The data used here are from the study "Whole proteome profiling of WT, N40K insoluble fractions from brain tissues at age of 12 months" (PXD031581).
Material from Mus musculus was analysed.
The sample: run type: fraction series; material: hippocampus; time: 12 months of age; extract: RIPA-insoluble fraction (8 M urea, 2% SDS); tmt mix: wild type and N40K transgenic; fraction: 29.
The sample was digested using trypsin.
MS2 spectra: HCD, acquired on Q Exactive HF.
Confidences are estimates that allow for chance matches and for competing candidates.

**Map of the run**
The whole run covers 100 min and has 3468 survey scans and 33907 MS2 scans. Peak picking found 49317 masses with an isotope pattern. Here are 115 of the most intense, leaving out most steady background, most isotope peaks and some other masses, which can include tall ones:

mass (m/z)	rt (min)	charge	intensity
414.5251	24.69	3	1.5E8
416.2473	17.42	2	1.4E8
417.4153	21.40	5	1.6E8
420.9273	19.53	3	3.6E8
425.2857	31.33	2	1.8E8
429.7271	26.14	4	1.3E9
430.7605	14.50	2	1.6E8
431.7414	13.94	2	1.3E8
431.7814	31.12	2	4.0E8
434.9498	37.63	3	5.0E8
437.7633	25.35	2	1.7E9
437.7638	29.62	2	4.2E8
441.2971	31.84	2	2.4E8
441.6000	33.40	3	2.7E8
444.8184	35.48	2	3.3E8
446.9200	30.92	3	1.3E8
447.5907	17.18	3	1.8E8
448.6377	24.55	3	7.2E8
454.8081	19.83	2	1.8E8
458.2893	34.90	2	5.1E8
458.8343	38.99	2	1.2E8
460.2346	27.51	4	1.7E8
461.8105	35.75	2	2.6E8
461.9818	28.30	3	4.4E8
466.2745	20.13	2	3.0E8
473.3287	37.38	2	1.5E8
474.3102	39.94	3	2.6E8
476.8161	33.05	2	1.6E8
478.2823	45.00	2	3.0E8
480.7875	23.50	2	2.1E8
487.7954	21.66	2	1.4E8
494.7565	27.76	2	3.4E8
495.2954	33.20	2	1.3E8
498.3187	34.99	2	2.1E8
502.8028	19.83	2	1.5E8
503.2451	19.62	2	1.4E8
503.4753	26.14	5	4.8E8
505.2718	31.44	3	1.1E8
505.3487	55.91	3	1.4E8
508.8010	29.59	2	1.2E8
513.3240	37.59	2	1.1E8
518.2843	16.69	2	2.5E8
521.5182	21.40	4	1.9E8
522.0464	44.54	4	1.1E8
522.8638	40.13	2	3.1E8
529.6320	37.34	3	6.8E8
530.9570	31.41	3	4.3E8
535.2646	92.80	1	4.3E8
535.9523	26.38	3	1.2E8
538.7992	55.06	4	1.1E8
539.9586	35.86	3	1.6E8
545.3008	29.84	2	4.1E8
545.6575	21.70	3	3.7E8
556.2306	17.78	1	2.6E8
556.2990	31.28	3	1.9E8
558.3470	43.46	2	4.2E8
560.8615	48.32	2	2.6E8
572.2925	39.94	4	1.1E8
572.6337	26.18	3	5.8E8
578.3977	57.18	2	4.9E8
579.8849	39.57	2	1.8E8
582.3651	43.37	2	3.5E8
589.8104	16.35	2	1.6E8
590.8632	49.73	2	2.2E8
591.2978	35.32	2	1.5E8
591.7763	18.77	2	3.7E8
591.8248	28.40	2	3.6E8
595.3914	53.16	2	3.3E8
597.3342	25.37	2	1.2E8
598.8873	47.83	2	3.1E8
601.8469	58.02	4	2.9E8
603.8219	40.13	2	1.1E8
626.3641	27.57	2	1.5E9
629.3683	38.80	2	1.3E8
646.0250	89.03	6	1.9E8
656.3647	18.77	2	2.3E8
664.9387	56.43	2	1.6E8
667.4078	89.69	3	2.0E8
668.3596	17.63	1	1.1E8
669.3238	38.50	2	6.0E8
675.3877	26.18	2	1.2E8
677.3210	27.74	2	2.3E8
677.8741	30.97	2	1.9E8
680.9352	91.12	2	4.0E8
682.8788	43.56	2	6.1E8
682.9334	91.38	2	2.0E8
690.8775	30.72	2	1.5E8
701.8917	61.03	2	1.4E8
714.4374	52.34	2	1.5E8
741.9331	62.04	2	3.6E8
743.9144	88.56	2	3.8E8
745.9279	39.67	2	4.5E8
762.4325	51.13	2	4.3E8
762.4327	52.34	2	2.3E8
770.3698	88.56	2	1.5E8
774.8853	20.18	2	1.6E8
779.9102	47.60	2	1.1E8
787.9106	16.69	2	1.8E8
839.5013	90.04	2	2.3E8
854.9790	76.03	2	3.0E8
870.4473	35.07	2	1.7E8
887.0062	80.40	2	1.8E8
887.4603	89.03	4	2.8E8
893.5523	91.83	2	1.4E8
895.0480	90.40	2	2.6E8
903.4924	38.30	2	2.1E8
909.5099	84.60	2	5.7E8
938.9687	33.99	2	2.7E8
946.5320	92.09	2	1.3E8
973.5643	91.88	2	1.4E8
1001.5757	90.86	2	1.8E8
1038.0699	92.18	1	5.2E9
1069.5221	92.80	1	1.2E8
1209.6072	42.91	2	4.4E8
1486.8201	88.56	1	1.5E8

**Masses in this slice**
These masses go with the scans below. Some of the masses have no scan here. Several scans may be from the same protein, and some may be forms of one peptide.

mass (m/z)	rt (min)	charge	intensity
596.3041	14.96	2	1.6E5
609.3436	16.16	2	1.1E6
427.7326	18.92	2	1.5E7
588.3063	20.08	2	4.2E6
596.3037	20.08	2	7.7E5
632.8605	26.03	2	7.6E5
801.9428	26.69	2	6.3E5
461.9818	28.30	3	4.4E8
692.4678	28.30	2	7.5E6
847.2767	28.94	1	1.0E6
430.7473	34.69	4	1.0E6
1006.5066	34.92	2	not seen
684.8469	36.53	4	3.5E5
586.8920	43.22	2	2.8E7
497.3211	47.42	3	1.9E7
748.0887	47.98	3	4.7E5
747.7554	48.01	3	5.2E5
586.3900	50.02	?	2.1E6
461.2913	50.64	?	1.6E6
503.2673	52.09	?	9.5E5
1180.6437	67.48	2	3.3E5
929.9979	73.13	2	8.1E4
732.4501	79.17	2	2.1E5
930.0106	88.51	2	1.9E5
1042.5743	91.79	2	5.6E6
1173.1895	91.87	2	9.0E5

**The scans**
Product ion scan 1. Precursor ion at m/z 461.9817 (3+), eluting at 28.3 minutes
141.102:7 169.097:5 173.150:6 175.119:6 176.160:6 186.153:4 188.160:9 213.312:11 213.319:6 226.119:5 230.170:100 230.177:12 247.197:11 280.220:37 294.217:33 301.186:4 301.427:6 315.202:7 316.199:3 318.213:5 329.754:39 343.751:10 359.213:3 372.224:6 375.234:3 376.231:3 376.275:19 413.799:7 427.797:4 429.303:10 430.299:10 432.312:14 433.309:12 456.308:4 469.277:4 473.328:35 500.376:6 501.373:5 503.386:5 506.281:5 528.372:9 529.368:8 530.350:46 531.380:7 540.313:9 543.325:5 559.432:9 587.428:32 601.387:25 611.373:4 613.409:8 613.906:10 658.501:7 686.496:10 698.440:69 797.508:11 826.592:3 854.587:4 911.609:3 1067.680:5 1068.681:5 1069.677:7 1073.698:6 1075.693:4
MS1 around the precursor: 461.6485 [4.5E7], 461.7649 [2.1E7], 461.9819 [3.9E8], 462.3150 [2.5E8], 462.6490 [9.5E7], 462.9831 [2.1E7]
Sequence: [TMT6plex]-K[TMT6plex]VPAGPK[TMT6plex]
P(correct): 0.99
From: Large ribosomal subunit protein uL30 (Rpl7, P14148)
Peak assignments: 376.275 y1 | 473.328 y2 | 530.350 y3 | 601.387 y4 | 698.440 y5 | 797.508 y6 | 587.428 b1 | 294.217 b1++ | 686.496 b2 | 343.751 b2++ | 854.587 b4 | 427.797 b4++ | 911.609 b5 | 456.308 b5++ | 559.432 a1 | 658.501 a2 | 826.592 a4 | 141.102 internal PA-CO | 169.097 internal PA | 226.119 internal PAG | 230.170 cleaved tag

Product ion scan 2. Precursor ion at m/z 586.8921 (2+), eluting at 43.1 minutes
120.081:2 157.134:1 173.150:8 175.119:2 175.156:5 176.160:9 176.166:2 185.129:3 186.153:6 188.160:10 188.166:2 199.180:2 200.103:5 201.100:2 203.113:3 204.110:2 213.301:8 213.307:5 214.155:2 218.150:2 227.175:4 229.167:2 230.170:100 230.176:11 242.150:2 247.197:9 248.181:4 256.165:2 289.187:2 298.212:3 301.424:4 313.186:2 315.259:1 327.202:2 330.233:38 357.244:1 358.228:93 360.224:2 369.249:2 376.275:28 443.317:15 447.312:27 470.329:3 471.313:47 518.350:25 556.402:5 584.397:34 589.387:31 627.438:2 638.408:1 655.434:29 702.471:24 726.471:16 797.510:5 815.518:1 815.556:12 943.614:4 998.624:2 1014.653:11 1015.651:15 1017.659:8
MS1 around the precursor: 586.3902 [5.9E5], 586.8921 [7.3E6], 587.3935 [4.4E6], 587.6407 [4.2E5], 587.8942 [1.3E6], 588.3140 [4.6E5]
Sequence: [TMT6plex]-QILAAAK[TMT6plex]
P(correct): 0.99
From: Metabotropic glutamate receptor 7 (Grm7, Q68ED2)
Peak assignments: 376.275 y1 | 447.312 y2 | 518.350 y3 | 589.387 y4 | 702.471 y5 | 815.556 y6 | 358.228 b1 | 471.313 b2 | 584.397 b3 | 655.434 b4 | 726.471 b5 | 797.510 b6 | 638.408 b4-NH3 | 330.233 a1 | 443.317 a2 | 556.402 a3 | 627.438 a4 | 157.134 internal LA-CO | 185.129 internal LA | 199.180 internal IL-CO | 227.175 internal IL | 256.165 internal LAA | 298.212 internal ILA | 327.202 internal LAAA | 369.249 internal ILAA | 230.170 cleaved tag

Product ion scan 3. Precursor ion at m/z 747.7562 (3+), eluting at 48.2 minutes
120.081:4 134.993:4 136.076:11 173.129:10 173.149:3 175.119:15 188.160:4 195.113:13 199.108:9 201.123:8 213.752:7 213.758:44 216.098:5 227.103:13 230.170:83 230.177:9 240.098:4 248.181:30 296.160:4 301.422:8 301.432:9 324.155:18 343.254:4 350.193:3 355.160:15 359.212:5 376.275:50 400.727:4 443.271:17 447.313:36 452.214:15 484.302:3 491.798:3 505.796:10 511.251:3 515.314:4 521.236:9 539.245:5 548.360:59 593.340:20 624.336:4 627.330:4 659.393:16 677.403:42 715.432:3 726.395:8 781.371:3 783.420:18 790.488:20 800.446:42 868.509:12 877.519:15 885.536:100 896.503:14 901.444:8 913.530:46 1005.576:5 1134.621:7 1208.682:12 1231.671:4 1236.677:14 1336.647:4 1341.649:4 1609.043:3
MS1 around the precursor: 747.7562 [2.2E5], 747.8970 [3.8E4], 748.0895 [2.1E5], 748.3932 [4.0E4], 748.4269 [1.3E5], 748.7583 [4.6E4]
Sequence: [TMT6plex]-EREVGIPPEQSLETAK[TMT6plex]
P(correct): 0.99
From: Actin-related protein 3B (Actr3b, Q641P0)
Peak assignments: 376.275 y1 | 447.313 y2 | 548.360 y3 | 677.403 y4 | 790.488 y5 | 877.519 y6 | 1005.576 y7 | 1134.621 y8 | 1231.671 y9 | 359.212 b1 | 515.314 b2 | 800.446 b5 | 400.727 b5++ | 913.530 b6 | 505.796 b7++ | 1236.677 b9 | 659.393 y4-H2O | 627.330 b3-NH3 | 783.420 b5-NH3 | 896.503 b6-NH3 | 885.536 a6 | 1208.682 a9 | 173.129 internal SL-CO | 195.113 internal PP | 199.108 internal PE-CO | 201.123 internal SL | 216.098 internal QS | 227.103 internal PE | 324.155 internal PPE | 355.160 internal PEQ | 452.214 internal PPEQ | 539.245 internal PPEQS | 230.170 cleaved tag

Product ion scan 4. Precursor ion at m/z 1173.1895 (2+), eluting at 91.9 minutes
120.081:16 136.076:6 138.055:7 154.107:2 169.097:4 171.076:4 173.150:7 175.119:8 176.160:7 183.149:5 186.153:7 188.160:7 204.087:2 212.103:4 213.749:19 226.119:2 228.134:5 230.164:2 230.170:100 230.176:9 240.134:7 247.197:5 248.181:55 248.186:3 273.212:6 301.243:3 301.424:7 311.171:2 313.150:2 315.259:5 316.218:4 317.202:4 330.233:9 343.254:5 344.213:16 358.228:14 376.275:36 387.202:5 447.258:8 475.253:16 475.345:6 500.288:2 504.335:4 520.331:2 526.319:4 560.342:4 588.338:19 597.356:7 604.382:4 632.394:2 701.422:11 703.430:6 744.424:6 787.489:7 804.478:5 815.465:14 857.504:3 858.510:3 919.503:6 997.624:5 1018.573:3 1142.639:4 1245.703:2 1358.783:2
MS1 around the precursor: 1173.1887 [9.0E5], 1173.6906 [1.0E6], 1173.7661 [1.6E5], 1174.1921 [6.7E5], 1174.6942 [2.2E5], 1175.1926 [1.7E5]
Sequence: [TMT6plex]-QPAAFIVTQYPLPNTVK[TMT6plex]
P(correct): 0.99
From: Receptor-type tyrosine-protein phosphatase kappa (Ptprk, P35822)
Peak assignments: 376.275 y1 | 475.345 y2 | 787.489 y5 | 997.624 y7 | 358.228 b1 | 526.319 b3 | 597.356 b4 | 744.424 b5 | 857.504 b6 | 330.233 a1 | 240.134 internal PAA | 313.150 internal PNT | 387.202 internal PAAF | 500.288 internal PAAFI | 120.081 F immonium | 136.076 Y immonium | 230.170 cleaved tag | 858.510 b6 isotope

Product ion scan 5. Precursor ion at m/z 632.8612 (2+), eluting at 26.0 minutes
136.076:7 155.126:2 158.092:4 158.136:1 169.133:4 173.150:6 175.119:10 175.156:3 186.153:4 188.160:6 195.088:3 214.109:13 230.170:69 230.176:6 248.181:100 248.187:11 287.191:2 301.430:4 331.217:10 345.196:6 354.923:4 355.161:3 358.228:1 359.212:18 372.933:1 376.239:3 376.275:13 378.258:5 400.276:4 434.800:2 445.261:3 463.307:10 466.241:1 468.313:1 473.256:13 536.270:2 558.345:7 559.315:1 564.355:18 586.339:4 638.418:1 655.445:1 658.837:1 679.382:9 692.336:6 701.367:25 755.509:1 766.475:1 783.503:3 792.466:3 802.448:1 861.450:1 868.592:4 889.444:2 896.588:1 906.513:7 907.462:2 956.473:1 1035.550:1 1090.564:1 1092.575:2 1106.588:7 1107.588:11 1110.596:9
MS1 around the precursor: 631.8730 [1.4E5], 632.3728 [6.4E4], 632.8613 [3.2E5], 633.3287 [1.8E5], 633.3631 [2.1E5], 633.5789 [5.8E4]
Sequence: [TMT6plex]-ENLDTSK[TMT6plex]
P(correct): 0.99
From: Ubiquitin carboxyl-terminal hydrolase 32 (Usp32, F8VPZ3)
Peak assignments: 376.275 y1 | 463.307 y2 | 564.355 y3 | 679.382 y4 | 792.466 y5 | 906.513 y6 | 359.212 b1 | 473.256 b2 | 586.339 b3 | 701.367 b4 | 889.444 b6 | 331.217 a1 | 445.261 a2 | 558.345 a3 | 861.450 a6 | 230.170 cleaved tag

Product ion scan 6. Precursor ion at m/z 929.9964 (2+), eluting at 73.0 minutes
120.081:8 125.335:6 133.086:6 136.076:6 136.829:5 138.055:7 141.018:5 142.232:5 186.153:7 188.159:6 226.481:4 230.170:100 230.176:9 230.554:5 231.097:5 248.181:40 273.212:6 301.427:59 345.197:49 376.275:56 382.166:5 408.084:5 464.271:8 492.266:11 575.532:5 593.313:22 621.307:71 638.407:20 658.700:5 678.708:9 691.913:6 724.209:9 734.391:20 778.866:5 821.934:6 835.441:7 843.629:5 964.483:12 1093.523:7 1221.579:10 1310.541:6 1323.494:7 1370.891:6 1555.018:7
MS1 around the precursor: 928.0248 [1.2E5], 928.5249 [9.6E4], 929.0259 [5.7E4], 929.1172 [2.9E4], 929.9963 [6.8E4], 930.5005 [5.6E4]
Sequence: [TMT6plex]-DFELTEEQYVK[TMT6plex]
P(correct): 0.99
From: Progesterone immunomodulatory binding factor 1 (Pibf1, E9Q6K3)
Peak assignments: 376.275 y1 | 638.407 y3 | 345.197 b1 | 492.266 b2 | 621.307 b3 | 734.391 b4 | 835.441 b5 | 964.483 b6 | 1093.523 b7 | 1221.579 b8 | 464.271 a2 | 593.313 a3 | 231.097 internal TE | 120.081 F immonium | 136.076 Y immonium | 230.170 cleaved tag

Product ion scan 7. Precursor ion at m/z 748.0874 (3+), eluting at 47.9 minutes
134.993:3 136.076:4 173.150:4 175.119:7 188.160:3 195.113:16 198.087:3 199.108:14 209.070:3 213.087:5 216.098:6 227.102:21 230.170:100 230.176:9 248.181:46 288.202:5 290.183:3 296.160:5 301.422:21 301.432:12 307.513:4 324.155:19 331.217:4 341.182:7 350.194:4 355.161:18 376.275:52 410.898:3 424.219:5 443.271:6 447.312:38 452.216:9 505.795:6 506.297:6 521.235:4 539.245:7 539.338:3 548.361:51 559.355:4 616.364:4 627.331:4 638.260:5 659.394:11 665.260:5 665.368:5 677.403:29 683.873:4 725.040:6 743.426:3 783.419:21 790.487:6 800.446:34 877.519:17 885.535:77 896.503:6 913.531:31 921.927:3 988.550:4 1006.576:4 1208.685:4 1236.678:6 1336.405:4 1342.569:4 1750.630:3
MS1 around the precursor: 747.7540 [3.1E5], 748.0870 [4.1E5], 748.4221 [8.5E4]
Sequence: [TMT6plex]-EREVGIPPEQSLETAK[TMT6plex] selected as M+1
P(correct): 0.55
Other candidates: [TMT6plex]-EREVGIPPEQ[Deamidated]SLETAK[TMT6plex], 0.35
From: Actin-related protein 3B (Actr3b, Q641P0)
Peak assignments under the best match: 376.275 y1 | 447.312 y2 | 548.361 y3 | 677.403 y4 | 790.487 y5 | 877.519 y6 | 743.426 b4 | 800.446 b5 | 913.531 b6 | 505.795 b7++ | 1236.678 b9 | 659.394 y4-H2O | 988.550 y7-NH3 | 627.331 b3-NH3 | 783.419 b5-NH3 | 896.503 b6-NH3 | 331.217 a1 | 616.364 a3 | 885.535 a6 | 1208.685 a9 | 324.155 internal PPE | 355.161 internal PEQ | 452.216 internal PPEQ | 539.245 internal PPEQS | 230.170 cleaved tag | 506.297 b7++ isotope

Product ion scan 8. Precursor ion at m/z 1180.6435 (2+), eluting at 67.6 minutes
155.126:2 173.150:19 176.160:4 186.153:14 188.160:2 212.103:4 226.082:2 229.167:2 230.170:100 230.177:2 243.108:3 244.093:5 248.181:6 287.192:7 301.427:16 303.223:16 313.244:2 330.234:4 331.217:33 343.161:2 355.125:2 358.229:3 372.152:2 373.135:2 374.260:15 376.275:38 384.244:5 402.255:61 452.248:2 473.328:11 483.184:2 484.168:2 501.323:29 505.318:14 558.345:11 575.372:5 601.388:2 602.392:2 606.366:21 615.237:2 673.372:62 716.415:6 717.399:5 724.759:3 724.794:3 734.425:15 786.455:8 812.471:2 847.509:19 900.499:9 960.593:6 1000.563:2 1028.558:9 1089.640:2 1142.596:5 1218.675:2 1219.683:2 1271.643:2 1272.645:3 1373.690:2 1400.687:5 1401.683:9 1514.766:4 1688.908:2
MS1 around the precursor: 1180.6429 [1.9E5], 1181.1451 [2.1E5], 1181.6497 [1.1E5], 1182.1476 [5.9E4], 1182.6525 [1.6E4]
Sequence: [TMT6plex]-TAVGDLNQNEEILQTEK[TMT6plex]
P(correct): 0.99
From: Glutamate receptor ionotropic, delta-2 (Grid2, Q61625)
Peak assignments: 376.275 y1 | 505.318 y2 | 606.366 y3 | 734.425 y4 | 847.509 y5 | 960.593 y6 | 1089.640 y7 | 1218.675 y8 | 331.217 b1 | 402.255 b2 | 501.323 b3 | 558.345 b4 | 673.372 b5 | 786.455 b6 | 900.499 b7 | 1028.558 b8 | 1142.596 b9 | 1271.643 b10 | 1400.687 b11 | 716.415 y4-H2O | 717.399 y4-NH3 | 384.244 b2-H2O | 303.223 a1 | 374.260 a2 | 473.328 a3 | 1000.563 a8 | 226.082 internal NE-H2O | 243.108 internal NQ | 244.093 internal NE | 343.161 internal DLN | 355.125 internal NEE-H2O | 372.152 internal QNE | 373.135 internal NEE | 230.170 cleaved tag | 1219.683 y8 isotope | 1272.645 b10 isotope

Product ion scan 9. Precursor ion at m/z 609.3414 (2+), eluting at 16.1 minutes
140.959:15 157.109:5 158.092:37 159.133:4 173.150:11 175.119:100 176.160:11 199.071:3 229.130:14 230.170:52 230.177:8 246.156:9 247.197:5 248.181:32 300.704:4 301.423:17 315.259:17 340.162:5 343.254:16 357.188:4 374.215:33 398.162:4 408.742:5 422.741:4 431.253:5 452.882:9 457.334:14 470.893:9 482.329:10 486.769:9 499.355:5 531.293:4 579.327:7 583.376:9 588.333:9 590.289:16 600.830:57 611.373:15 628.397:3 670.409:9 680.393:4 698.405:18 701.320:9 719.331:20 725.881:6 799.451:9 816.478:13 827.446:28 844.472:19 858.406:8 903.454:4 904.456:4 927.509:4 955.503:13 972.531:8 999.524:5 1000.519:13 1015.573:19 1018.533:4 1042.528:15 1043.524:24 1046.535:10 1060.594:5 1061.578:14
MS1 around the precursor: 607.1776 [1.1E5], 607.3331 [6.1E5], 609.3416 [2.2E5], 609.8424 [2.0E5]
Sequence: [TMT6plex]-LRESEQAR
P(correct): 0.90
From: Rho guanine nucleotide exchange factor 2 (Arhgef2, Q60875)
Peak assignments: 175.119 y1 | 246.156 y2 | 374.215 y3 | 590.289 y5 | 719.331 y6 | 343.254 b1 | 499.355 b2 | 628.397 b3 | 844.472 b5 | 422.741 b5++ | 972.531 b6 | 486.769 b6++ | 157.109 y1-H2O | 158.092 y1-NH3 | 229.130 y2-NH3 | 357.188 y3-NH3 | 701.320 y6-H2O | 858.406 y7-NH3 | 482.329 b2-NH3 | 611.373 b3-NH3 | 698.405 b4-NH3 | 827.446 b5-NH3 | 955.503 b6-NH3 | 315.259 a1 | 816.478 a5 | 600.830 precursor-NH3++ | 230.170 cleaved tag

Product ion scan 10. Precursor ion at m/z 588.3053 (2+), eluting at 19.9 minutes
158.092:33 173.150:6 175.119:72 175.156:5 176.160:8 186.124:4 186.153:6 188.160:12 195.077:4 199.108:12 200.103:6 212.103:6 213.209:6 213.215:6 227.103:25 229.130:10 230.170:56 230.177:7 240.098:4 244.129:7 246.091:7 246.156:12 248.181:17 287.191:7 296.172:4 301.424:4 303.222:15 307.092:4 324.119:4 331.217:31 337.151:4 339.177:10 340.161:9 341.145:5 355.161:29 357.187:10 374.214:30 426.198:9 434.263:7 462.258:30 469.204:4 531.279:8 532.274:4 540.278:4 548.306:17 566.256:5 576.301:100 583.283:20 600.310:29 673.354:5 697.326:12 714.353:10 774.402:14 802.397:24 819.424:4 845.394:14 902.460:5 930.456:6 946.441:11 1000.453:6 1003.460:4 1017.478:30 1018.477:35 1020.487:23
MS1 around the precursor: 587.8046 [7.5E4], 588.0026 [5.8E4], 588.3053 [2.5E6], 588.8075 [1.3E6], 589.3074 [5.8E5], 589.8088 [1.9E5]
Sequence: [TMT6plex]-TMNPEQAR
P(correct): 0.99
From: Metabotropic glutamate receptor 7 (Grm7, Q68ED2)
Peak assignments: 175.119 y1 | 246.156 y2 | 374.214 y3 | 600.310 y5 | 714.353 y6 | 845.394 y7 | 331.217 b1 | 462.258 b2 | 576.301 b3 | 673.354 b4 | 802.397 b5 | 930.456 b6 | 158.092 y1-NH3 | 229.130 y2-NH3 | 357.187 y3-NH3 | 583.283 y5-NH3 | 697.326 y6-NH3 | 303.222 a1 | 434.263 a2 | 548.306 a3 | 774.402 a5 | 902.460 a6 | 199.108 internal PE-CO | 200.103 internal QA | 212.103 internal NP | 227.103 internal PE | 246.091 internal MN | 337.151 internal PEQ-H2O | 341.145 internal NPE | 355.161 internal PEQ | 426.198 internal PEQA | 469.204 internal NPEQ | 230.170 cleaved tag

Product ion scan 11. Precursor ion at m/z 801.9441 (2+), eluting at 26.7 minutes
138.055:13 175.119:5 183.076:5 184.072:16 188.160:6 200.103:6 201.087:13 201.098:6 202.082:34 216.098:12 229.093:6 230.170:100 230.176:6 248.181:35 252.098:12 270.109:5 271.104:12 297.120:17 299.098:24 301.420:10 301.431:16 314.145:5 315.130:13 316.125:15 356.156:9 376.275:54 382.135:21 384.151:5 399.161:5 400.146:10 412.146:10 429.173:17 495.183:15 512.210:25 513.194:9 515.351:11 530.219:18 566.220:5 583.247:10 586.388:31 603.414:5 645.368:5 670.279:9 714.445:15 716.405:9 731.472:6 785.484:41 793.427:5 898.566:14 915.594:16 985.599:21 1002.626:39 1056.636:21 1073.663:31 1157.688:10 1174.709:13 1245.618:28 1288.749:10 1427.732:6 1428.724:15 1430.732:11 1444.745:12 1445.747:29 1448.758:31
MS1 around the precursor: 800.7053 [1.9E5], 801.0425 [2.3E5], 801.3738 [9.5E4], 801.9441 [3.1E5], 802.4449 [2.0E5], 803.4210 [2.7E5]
Sequence: [Acetyl]-ASNNTASIAQARK[TMT6plex]
P(correct): 0.99
From: Guanine nucleotide-binding protein G(I)/G(S)/G(O) subunit gamma-2 (Gng2, P63213)
Peak assignments: 376.275 y1 | 603.414 y3 | 731.472 y4 | 915.594 y6 | 1002.626 y7 | 1073.663 y8 | 1174.709 y9 | 1288.749 y10 | 201.087 b2 | 315.130 b3 | 429.173 b4 | 530.219 b5 | 515.351 y2-NH3 | 586.388 y3-NH3 | 714.445 y4-NH3 | 785.484 y5-NH3 | 898.566 y6-NH3 | 985.599 y7-NH3 | 1056.636 y8-NH3 | 1157.688 y9-NH3 | 183.076 b2-H2O | 297.120 b3-H2O | 412.146 b4-NH3 | 512.210 b5-H2O | 513.194 b5-NH3 | 583.247 b6-H2O | 670.279 b7-H2O | 793.427 precursor-NH3++ | 184.072 internal SN-H2O | 200.103 internal AQ | 201.098 internal NN-CO | 202.082 internal SN | 216.098 internal NT | 229.093 internal NN | 316.125 internal SNN | 230.170 cleaved tag

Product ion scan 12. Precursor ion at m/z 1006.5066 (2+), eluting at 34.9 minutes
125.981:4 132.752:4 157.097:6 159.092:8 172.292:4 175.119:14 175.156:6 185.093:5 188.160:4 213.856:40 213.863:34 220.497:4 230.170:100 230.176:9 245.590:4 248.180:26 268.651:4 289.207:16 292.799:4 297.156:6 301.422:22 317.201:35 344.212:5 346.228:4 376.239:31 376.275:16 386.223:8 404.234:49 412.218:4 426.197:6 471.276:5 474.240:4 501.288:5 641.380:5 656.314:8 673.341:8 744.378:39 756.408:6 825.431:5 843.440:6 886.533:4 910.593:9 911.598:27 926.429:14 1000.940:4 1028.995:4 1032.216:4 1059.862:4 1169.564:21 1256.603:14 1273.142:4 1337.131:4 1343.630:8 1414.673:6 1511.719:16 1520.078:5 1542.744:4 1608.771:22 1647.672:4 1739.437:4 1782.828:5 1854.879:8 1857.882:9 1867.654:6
Sequence: [TMT6plex]-SSPPASSPQAEAPTGGWR
P(correct): 0.99
From: G protein-coupled receptor kinase (GRK6, O70296)
Peak assignments: 175.119 y1 | 673.341 y6 | 744.378 y7 | 1169.564 y11 | 1256.603 y12 | 1343.630 y13 | 1414.673 y14 | 1511.719 y15 | 1608.771 y16 | 317.201 b1 | 404.234 b2 | 501.288 b3 | 756.408 b6 | 843.440 b7 | 656.314 y6-NH3 | 386.223 b2-H2O | 825.431 b7-H2O | 289.207 a1 | 376.239 a2 | 157.097 internal SP-CO | 185.093 internal SP | 297.156 internal PQA | 426.197 internal PQAE | 159.092 W immonium | 230.170 cleaved tag

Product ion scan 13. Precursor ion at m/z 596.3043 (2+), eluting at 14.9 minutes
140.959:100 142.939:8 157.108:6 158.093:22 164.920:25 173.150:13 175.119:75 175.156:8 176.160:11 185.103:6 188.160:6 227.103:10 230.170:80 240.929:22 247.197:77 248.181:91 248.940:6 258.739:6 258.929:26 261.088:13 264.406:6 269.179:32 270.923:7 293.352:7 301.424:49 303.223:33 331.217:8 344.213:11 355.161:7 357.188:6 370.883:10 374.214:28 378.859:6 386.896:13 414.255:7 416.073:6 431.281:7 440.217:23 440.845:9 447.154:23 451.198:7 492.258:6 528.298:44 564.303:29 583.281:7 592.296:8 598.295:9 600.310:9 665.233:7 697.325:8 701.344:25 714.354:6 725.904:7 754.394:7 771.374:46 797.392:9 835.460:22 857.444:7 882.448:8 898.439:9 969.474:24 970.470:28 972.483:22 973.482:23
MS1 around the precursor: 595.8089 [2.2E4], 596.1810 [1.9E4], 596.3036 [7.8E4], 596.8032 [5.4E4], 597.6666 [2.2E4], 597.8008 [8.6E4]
Compared with scan 10, this peptide measures about 16.00 Da heavier. Shared peaks include scan 10's b1, y1, y3, y5 and y6. Shifted by that mass: scan 10's b3 to 592.296.
Sequence: [TMT6plex]-TM[Oxidation]NPEQAR
P(correct): 0.99
From: Metabotropic glutamate receptor 7 (Grm7, Q68ED2)
Peak assignments: 175.119 y1 | 374.214 y3 | 600.310 y5 | 714.354 y6 | 331.217 b1 | 592.296 b3 | 157.108 y1-H2O | 158.093 y1-NH3 | 357.188 y3-NH3 | 583.281 y5-NH3 | 697.325 y6-NH3 | 797.392 y7-CH4SO | 414.255 b2-CH4SO | 528.298 b3-CH4SO | 754.394 b5-CH4SO | 882.448 b6-CH4SO | 303.223 a1 | 564.303 a3 | 230.170 cleaved tag

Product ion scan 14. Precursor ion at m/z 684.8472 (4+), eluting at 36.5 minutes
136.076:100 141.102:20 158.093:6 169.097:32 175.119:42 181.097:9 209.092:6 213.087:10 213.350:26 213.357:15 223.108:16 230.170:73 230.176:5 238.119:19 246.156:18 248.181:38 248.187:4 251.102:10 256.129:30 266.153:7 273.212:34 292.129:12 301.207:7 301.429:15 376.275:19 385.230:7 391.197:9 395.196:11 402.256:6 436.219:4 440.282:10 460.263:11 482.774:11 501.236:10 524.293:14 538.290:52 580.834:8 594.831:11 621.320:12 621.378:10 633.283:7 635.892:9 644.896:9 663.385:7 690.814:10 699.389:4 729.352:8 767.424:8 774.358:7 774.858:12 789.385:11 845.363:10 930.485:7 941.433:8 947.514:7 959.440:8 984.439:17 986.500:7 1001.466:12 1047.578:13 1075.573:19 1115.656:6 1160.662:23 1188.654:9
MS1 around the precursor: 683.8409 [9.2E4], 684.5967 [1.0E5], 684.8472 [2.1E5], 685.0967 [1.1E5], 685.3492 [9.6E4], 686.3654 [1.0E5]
Sequence: [TMT6plex]-ARPETYQIPASYQPDEEERAR selected as M+1
P(correct): 0.98
From: RanBP-type and C3HC4-type zinc finger-containing protein 1 (Rbck1, Q9WUB0)
Peak assignments: 175.119 y1 | 246.156 y2 | 402.256 y3 | 266.153 y4++ | 789.385 y6 | 395.196 y6++ | 1001.466 y8 | 501.236 y8++ | 774.358 y13++ | 301.207 b1 | 947.514 b6 | 1075.573 b7 | 538.290 b7++ | 1188.654 b8 | 594.831 b8++ | 158.093 y1-NH3 | 385.230 y3-NH3 | 984.439 y8-NH3 | 440.282 b2-NH3 | 767.424 b5-NH3 | 930.485 b6-NH3 | 273.212 a1 | 1047.578 a7 | 1160.662 a8 | 141.102 internal PA-CO | 169.097 internal PA | 213.087 internal PD | 223.108 internal SY-CO | 238.119 internal PAS-H2O | 251.102 internal SY | 256.129 internal PAS | 292.129 internal YQ | 136.076 Y immonium | 230.170 cleaved tag | 774.858 y13++ isotope

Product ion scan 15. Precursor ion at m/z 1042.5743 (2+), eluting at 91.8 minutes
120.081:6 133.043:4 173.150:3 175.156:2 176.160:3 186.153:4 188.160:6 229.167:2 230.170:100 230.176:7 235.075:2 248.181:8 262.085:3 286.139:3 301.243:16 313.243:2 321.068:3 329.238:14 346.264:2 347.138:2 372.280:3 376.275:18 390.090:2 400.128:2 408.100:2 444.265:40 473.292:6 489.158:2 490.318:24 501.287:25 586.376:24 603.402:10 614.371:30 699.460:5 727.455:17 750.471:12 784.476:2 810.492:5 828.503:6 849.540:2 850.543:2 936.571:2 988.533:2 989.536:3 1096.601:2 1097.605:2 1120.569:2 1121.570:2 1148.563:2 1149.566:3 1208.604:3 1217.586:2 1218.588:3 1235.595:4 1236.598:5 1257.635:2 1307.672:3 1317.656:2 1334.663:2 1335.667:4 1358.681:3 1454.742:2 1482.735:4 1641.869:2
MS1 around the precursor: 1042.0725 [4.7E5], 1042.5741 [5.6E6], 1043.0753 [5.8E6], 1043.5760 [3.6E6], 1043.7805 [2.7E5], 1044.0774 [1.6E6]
Sequence: [TMT6plex]-VDGLLTC[Carbamidomethyl]C[Carbamidomethyl]SVFINK[TMT6plex]
P(correct): 0.99
From: N(G),N(G)-dimethylarginine dimethylaminohydrolase 1 (Ddah1, Q9CWS0)
Peak assignments: 376.275 y1 | 490.318 y2 | 603.402 y3 | 750.471 y4 | 849.540 y5 | 936.571 y6 | 1096.601 y7 | 329.238 b1 | 444.265 b2 | 501.287 b3 | 614.371 b4 | 727.455 b5 | 828.503 b6 | 988.533 b7 | 1148.563 b8 | 1235.595 b9 | 1334.663 b10 | 586.376 y3-NH3 | 810.492 b6-H2O | 1217.586 b9-H2O | 301.243 a1 | 473.292 a3 | 699.460 a5 | 1120.569 a8 | 262.085 internal TC[Carbamidomethyl] | 286.139 internal DGL | 321.068 internal C[Carbamidomethyl]C[Carbamidomethyl] | 347.138 internal C[Carbamidomethyl]SV | 390.090 internal C[Carbamidomethyl]C[Carbamidomethyl]S-H2O | 408.100 internal C[Carbamidomethyl]C[Carbamidomethyl]S | 120.081 F immonium | 133.043 C(cam) immonium | 230.170 cleaved tag | 850.543 y5 isotope | 989.536 b7 isotope | 1097.605 y7 isotope | 1121.570 a8 isotope | 1236.598 b9 isotope | 1335.667 b10 isotope

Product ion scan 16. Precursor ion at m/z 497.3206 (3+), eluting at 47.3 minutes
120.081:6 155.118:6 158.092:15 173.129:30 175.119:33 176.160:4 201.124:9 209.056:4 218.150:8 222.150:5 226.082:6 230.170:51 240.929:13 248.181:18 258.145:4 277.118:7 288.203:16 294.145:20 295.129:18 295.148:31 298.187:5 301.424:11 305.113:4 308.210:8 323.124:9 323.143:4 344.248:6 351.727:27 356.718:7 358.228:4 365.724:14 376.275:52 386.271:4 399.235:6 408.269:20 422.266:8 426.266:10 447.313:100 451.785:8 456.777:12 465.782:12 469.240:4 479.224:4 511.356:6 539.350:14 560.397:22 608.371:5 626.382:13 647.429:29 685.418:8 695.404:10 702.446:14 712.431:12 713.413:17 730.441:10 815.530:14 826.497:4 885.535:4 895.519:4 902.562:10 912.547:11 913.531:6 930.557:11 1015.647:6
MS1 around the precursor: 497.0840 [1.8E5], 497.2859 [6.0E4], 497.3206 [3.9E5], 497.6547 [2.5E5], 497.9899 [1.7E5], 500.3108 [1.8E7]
Sequence: [TMT6plex]-RGLSSLSLAK[TMT6plex]
P(correct): 0.99
From: Rho guanine nucleotide exchange factor 2 (Arhgef2, Q60875)
Peak assignments: 376.275 y1 | 447.313 y2 | 560.397 y3 | 647.429 y4 | 386.271 b1 | 222.150 b2++ | 730.441 b5 | 365.724 b5++ | 422.266 b6++ | 930.557 b7 | 465.782 b7++ | 426.266 b2-NH3 | 539.350 b3-NH3 | 626.382 b4-NH3 | 712.431 b5-H2O | 713.413 b5-NH3 | 356.718 b5-H2O++ | 826.497 b6-NH3 | 912.547 b7-H2O | 913.531 b7-NH3 | 456.777 b7-H2O++ | 702.446 a5 | 902.562 a7 | 173.129 internal LS-CO | 201.124 internal LS | 258.145 internal GLS | 230.170 cleaved tag

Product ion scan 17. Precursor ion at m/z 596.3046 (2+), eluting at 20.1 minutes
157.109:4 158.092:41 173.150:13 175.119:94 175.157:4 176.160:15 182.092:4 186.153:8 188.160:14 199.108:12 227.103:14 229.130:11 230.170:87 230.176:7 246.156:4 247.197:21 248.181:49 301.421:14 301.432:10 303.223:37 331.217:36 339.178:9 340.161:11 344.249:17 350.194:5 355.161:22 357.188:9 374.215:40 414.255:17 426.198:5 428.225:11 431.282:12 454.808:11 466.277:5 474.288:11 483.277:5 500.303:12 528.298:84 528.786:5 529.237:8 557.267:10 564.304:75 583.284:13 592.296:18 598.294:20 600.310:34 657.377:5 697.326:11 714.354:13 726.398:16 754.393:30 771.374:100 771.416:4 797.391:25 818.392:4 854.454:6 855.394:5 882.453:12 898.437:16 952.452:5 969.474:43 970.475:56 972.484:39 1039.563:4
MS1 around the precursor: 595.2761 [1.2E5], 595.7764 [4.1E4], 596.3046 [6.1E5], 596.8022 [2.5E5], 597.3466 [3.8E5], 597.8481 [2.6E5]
The same precursor as scan 13, but 5 min later. Shared peaks include that scan's b1, b3, y1, y3, y5 and y6.
Sequence: [TMT6plex]-TM[Oxidation]NPEQAR
P(correct): 0.99
From: Metabotropic glutamate receptor 7 (Grm7, Q68ED2)
Peak assignments: 175.119 y1 | 246.156 y2 | 374.215 y3 | 600.310 y5 | 714.354 y6 | 331.217 b1 | 592.296 b3 | 818.392 b5 | 157.109 y1-H2O | 158.092 y1-NH3 | 229.130 y2-NH3 | 357.188 y3-NH3 | 583.284 y5-NH3 | 697.326 y6-NH3 | 797.391 y7-CH4SO | 414.255 b2-CH4SO | 528.298 b3-CH4SO | 754.393 b5-CH4SO | 882.453 b6-CH4SO | 303.223 a1 | 564.304 a3 | 355.161 internal PEQ | 426.198 internal PEQA | 230.170 cleaved tag

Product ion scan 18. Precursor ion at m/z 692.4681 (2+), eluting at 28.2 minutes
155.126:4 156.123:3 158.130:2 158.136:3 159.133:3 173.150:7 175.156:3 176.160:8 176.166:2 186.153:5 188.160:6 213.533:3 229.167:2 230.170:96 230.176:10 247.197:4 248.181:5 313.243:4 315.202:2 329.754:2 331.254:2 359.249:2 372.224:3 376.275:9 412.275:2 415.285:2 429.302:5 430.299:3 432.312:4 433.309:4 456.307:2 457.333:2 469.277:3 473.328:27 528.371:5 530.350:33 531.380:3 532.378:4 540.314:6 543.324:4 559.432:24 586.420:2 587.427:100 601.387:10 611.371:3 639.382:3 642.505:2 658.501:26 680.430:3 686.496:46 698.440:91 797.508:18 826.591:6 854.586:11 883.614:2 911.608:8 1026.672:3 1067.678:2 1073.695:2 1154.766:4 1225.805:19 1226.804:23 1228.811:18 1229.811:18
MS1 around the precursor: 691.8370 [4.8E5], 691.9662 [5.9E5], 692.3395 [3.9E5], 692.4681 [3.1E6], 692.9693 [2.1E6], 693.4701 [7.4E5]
The same neutral mass as scan 1, at another charge and at about the same time. Shared peaks include scan 1's b5, b5++, y1, y2, y3, y4, y5 and y6.
Sequence: [TMT6plex]-K[TMT6plex]VPAGPK[TMT6plex]
P(correct): 0.99
From: Large ribosomal subunit protein uL30 (Rpl7, P14148)
Peak assignments: 376.275 y1 | 473.328 y2 | 530.350 y3 | 601.387 y4 | 698.440 y5 | 797.508 y6 | 587.427 b1 | 686.496 b2 | 854.586 b4 | 911.608 b5 | 456.307 b5++ | 359.249 y1-NH3 | 559.432 a1 | 658.501 a2 | 826.591 a4 | 883.614 a5 | 230.170 cleaved tag

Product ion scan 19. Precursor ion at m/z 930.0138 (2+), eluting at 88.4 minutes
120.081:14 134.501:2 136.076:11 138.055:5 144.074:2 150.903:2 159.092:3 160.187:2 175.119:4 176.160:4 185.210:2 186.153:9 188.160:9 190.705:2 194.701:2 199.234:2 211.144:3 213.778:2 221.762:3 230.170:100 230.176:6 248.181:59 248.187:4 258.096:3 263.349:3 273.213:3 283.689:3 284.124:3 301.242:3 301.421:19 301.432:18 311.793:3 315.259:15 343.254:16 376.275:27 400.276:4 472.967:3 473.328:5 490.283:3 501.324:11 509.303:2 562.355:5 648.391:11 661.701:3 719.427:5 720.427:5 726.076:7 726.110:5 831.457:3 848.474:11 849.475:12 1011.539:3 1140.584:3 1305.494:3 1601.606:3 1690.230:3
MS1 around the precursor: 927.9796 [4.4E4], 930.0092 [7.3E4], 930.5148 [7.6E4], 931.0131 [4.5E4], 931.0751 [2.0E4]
Sequence: [TMT6plex]-LGTFAEYQASWK[TMT6plex]
P(correct): 0.99
From: Protein Shroom2 (Shroom2, A2ALU4)
Peak assignments: 376.275 y1 | 562.355 y2 | 720.427 y4 | 1140.584 y7 | 343.254 b1 | 400.276 b2 | 501.324 b3 | 648.391 b4 | 719.427 b5 | 848.474 b6 | 1011.539 b7 | 831.457 y5-NH3 | 315.259 a1 | 473.328 a3 | 120.081 F immonium | 136.076 Y immonium | 159.092 W immonium | 230.170 cleaved tag | 849.475 b6 isotope

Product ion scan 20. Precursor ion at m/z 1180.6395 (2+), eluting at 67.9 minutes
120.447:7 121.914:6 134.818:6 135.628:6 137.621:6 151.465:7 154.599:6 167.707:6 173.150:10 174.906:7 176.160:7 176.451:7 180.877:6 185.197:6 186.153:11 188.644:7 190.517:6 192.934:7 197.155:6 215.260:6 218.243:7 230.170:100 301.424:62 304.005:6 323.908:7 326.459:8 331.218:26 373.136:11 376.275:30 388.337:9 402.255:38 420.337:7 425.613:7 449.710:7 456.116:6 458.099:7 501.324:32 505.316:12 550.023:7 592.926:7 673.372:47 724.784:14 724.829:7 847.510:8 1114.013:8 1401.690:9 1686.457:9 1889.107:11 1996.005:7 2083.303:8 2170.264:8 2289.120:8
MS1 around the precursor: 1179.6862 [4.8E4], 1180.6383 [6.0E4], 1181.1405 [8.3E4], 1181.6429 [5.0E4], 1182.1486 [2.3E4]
Same precursor as scan 8 and at about the same time. Recurring here: that scan's b1, b2, b3, b5, y1, y2 and y5.
Sequence: [TMT6plex]-TAVGDLNQNEEILQTEK[TMT6plex]
P(correct): 0.90
From: Glutamate receptor ionotropic, delta-2 (Grid2, Q61625)
Peak assignments: 376.275 y1 | 505.316 y2 | 847.510 y5 | 331.218 b1 | 402.255 b2 | 501.324 b3 | 673.372 b5 | 373.136 internal NEE | 230.170 cleaved tag

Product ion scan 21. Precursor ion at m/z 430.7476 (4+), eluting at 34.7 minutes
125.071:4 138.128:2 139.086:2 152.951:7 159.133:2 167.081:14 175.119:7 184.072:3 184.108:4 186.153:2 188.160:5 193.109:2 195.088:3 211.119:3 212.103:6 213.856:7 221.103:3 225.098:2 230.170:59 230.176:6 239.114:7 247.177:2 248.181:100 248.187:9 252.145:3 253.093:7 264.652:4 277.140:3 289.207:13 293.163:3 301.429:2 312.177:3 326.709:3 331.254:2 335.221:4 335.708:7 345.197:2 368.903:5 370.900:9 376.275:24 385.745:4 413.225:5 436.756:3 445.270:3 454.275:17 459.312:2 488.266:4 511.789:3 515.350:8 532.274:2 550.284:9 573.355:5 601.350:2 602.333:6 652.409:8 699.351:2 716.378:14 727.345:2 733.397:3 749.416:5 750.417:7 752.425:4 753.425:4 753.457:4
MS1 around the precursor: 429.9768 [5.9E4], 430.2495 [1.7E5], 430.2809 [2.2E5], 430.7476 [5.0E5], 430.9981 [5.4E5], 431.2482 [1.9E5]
Sequence: [TMT6plex]-PNSGLDHTHRK[TMT6plex]
P(correct): 0.99
From: Choline transporter-like protein 1 (Slc44a1, Q6X893)
Peak assignments: 376.275 y1 | 335.221 y3++ | 385.745 y4++ | 454.275 y5++ | 511.789 y6++ | 515.350 y2-NH3 | 652.409 y3-NH3 | 326.709 y3-NH3++ | 753.457 y4-NH3 | 445.270 y5-H2O++ | 230.170 cleaved tag

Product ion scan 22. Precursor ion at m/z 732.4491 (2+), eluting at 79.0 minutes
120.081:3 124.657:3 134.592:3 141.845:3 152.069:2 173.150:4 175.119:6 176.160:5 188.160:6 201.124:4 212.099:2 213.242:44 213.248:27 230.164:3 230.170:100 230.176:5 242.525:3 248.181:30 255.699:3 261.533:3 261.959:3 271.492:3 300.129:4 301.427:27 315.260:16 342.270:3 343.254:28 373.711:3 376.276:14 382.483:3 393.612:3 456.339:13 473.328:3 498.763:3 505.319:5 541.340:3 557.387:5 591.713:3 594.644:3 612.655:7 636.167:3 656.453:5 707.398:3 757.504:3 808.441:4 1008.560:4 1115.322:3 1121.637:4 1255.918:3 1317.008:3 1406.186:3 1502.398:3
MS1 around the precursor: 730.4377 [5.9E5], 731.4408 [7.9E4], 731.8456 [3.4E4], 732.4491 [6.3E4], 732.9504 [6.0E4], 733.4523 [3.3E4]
Sequence: [TMT6plex]-LITVTAMEK[TMT6plex]
P(correct): 0.99
From: GATOR1 complex protein NPRL2 (Nprl2, Q9WUE4)
Peak assignments: 376.276 y1 | 505.319 y2 | 707.398 y4 | 808.441 y5 | 1008.560 y7 | 1121.637 y8 | 343.254 b1 | 456.339 b2 | 557.387 b3 | 656.453 b4 | 757.504 b5 | 315.260 a1 | 230.170 cleaved tag

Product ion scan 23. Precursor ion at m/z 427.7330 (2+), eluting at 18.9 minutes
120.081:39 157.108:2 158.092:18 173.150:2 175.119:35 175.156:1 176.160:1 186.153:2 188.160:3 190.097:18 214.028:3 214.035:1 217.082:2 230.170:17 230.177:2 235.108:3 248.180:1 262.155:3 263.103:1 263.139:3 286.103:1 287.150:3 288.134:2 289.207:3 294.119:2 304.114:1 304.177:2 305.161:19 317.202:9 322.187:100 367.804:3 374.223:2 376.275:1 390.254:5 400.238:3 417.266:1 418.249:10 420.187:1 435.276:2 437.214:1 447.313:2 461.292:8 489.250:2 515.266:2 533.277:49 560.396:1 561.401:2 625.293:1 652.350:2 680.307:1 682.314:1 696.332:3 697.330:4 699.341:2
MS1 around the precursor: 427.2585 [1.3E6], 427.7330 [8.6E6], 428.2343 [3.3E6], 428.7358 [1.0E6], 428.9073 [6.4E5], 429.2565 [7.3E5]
Sequence: RFAASFR
P(correct): 0.65
Other candidates: something unlisted, 0.35
From: Receptor-type tyrosine-protein phosphatase kappa (Ptprk, P35822), if the peptide is right
Peak assignments: 175.119 y1 | 322.187 y2 | 304.177 b2 | 533.277 b5 | 157.108 y1-H2O | 158.092 y1-NH3 | 305.161 y2-NH3 | 287.150 b2-NH3 | 515.266 b5-H2O | 235.108 internal SF | 120.081 F immonium

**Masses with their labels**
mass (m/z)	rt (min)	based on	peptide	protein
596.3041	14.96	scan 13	[TMT6plex]-TM[Oxidation]NPEQAR	Grm7
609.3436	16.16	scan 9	[TMT6plex]-LRESEQAR	Arhgef2
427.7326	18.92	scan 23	RFAASFR (uncertain)	Ptprk, if the peptide is right
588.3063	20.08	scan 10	[TMT6plex]-TMNPEQAR	Grm7
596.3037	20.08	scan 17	[TMT6plex]-TM[Oxidation]NPEQAR	Grm7
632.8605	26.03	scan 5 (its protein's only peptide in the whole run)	[TMT6plex]-ENLDTSK[TMT6plex]	Usp32 (rests on one peptide)
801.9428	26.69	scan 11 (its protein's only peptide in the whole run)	[Acetyl]-ASNNTASIAQARK[TMT6plex]	Gng2 (rests on one peptide)
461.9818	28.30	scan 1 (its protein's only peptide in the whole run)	[TMT6plex]-K[TMT6plex]VPAGPK[TMT6plex]	Rpl7 (rests on one peptide)
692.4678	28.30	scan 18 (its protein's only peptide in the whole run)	[TMT6plex]-K[TMT6plex]VPAGPK[TMT6plex]	Rpl7 (rests on one peptide)
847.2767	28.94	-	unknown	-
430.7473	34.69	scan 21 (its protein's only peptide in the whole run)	[TMT6plex]-PNSGLDHTHRK[TMT6plex]	Slc44a1 (rests on one peptide)
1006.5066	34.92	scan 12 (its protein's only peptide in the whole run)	[TMT6plex]-SSPPASSPQAEAPTGGWR	GRK6 (rests on one peptide)
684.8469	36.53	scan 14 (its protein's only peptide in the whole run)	[TMT6plex]-ARPETYQIPASYQPDEEERAR selected as M+1	Rbck1 (rests on one peptide)
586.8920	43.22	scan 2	[TMT6plex]-QILAAAK[TMT6plex]	Grm7
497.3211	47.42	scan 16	[TMT6plex]-RGLSSLSLAK[TMT6plex]	Arhgef2
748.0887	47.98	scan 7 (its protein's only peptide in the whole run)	[TMT6plex]-EREVGIPPEQSLETAK[TMT6plex] selected as M+1 (uncertain)	Actr3b (rests on one peptide)
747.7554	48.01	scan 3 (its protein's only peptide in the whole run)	[TMT6plex]-EREVGIPPEQSLETAK[TMT6plex]	Actr3b (rests on one peptide)
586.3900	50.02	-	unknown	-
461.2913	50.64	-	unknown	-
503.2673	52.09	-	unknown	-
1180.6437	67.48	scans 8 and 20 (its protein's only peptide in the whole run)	[TMT6plex]-TAVGDLNQNEEILQTEK[TMT6plex]	Grid2 (rests on one peptide)
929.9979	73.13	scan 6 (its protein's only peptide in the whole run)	[TMT6plex]-DFELTEEQYVK[TMT6plex]	Pibf1 (rests on one peptide)
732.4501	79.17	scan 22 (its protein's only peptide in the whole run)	[TMT6plex]-LITVTAMEK[TMT6plex]	Nprl2 (rests on one peptide)
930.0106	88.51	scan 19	[TMT6plex]-LGTFAEYQASWK[TMT6plex]	Shroom2
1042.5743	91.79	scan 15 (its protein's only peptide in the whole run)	[TMT6plex]-VDGLLTC[Carbamidomethyl]C[Carbamidomethyl]SVFINK[TMT6plex]	Ddah1 (rests on one peptide)
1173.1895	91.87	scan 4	[TMT6plex]-QPAAFIVTQYPLPNTVK[TMT6plex]	Ptprk

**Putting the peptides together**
- Scans 2, 10, 13 and 17: 2 peptides of Metabotropic glutamate receptor 7 (Grm7, Q68ED2). These scans cover residues 294-300 and 737-744 of its 915 residues.
- Scans 9 and 16: 2 peptides of Rho guanine nucleotide exchange factor 2 (Arhgef2, Q60875). These scans cover residues 139-148 and 838-845 of its 985 residues.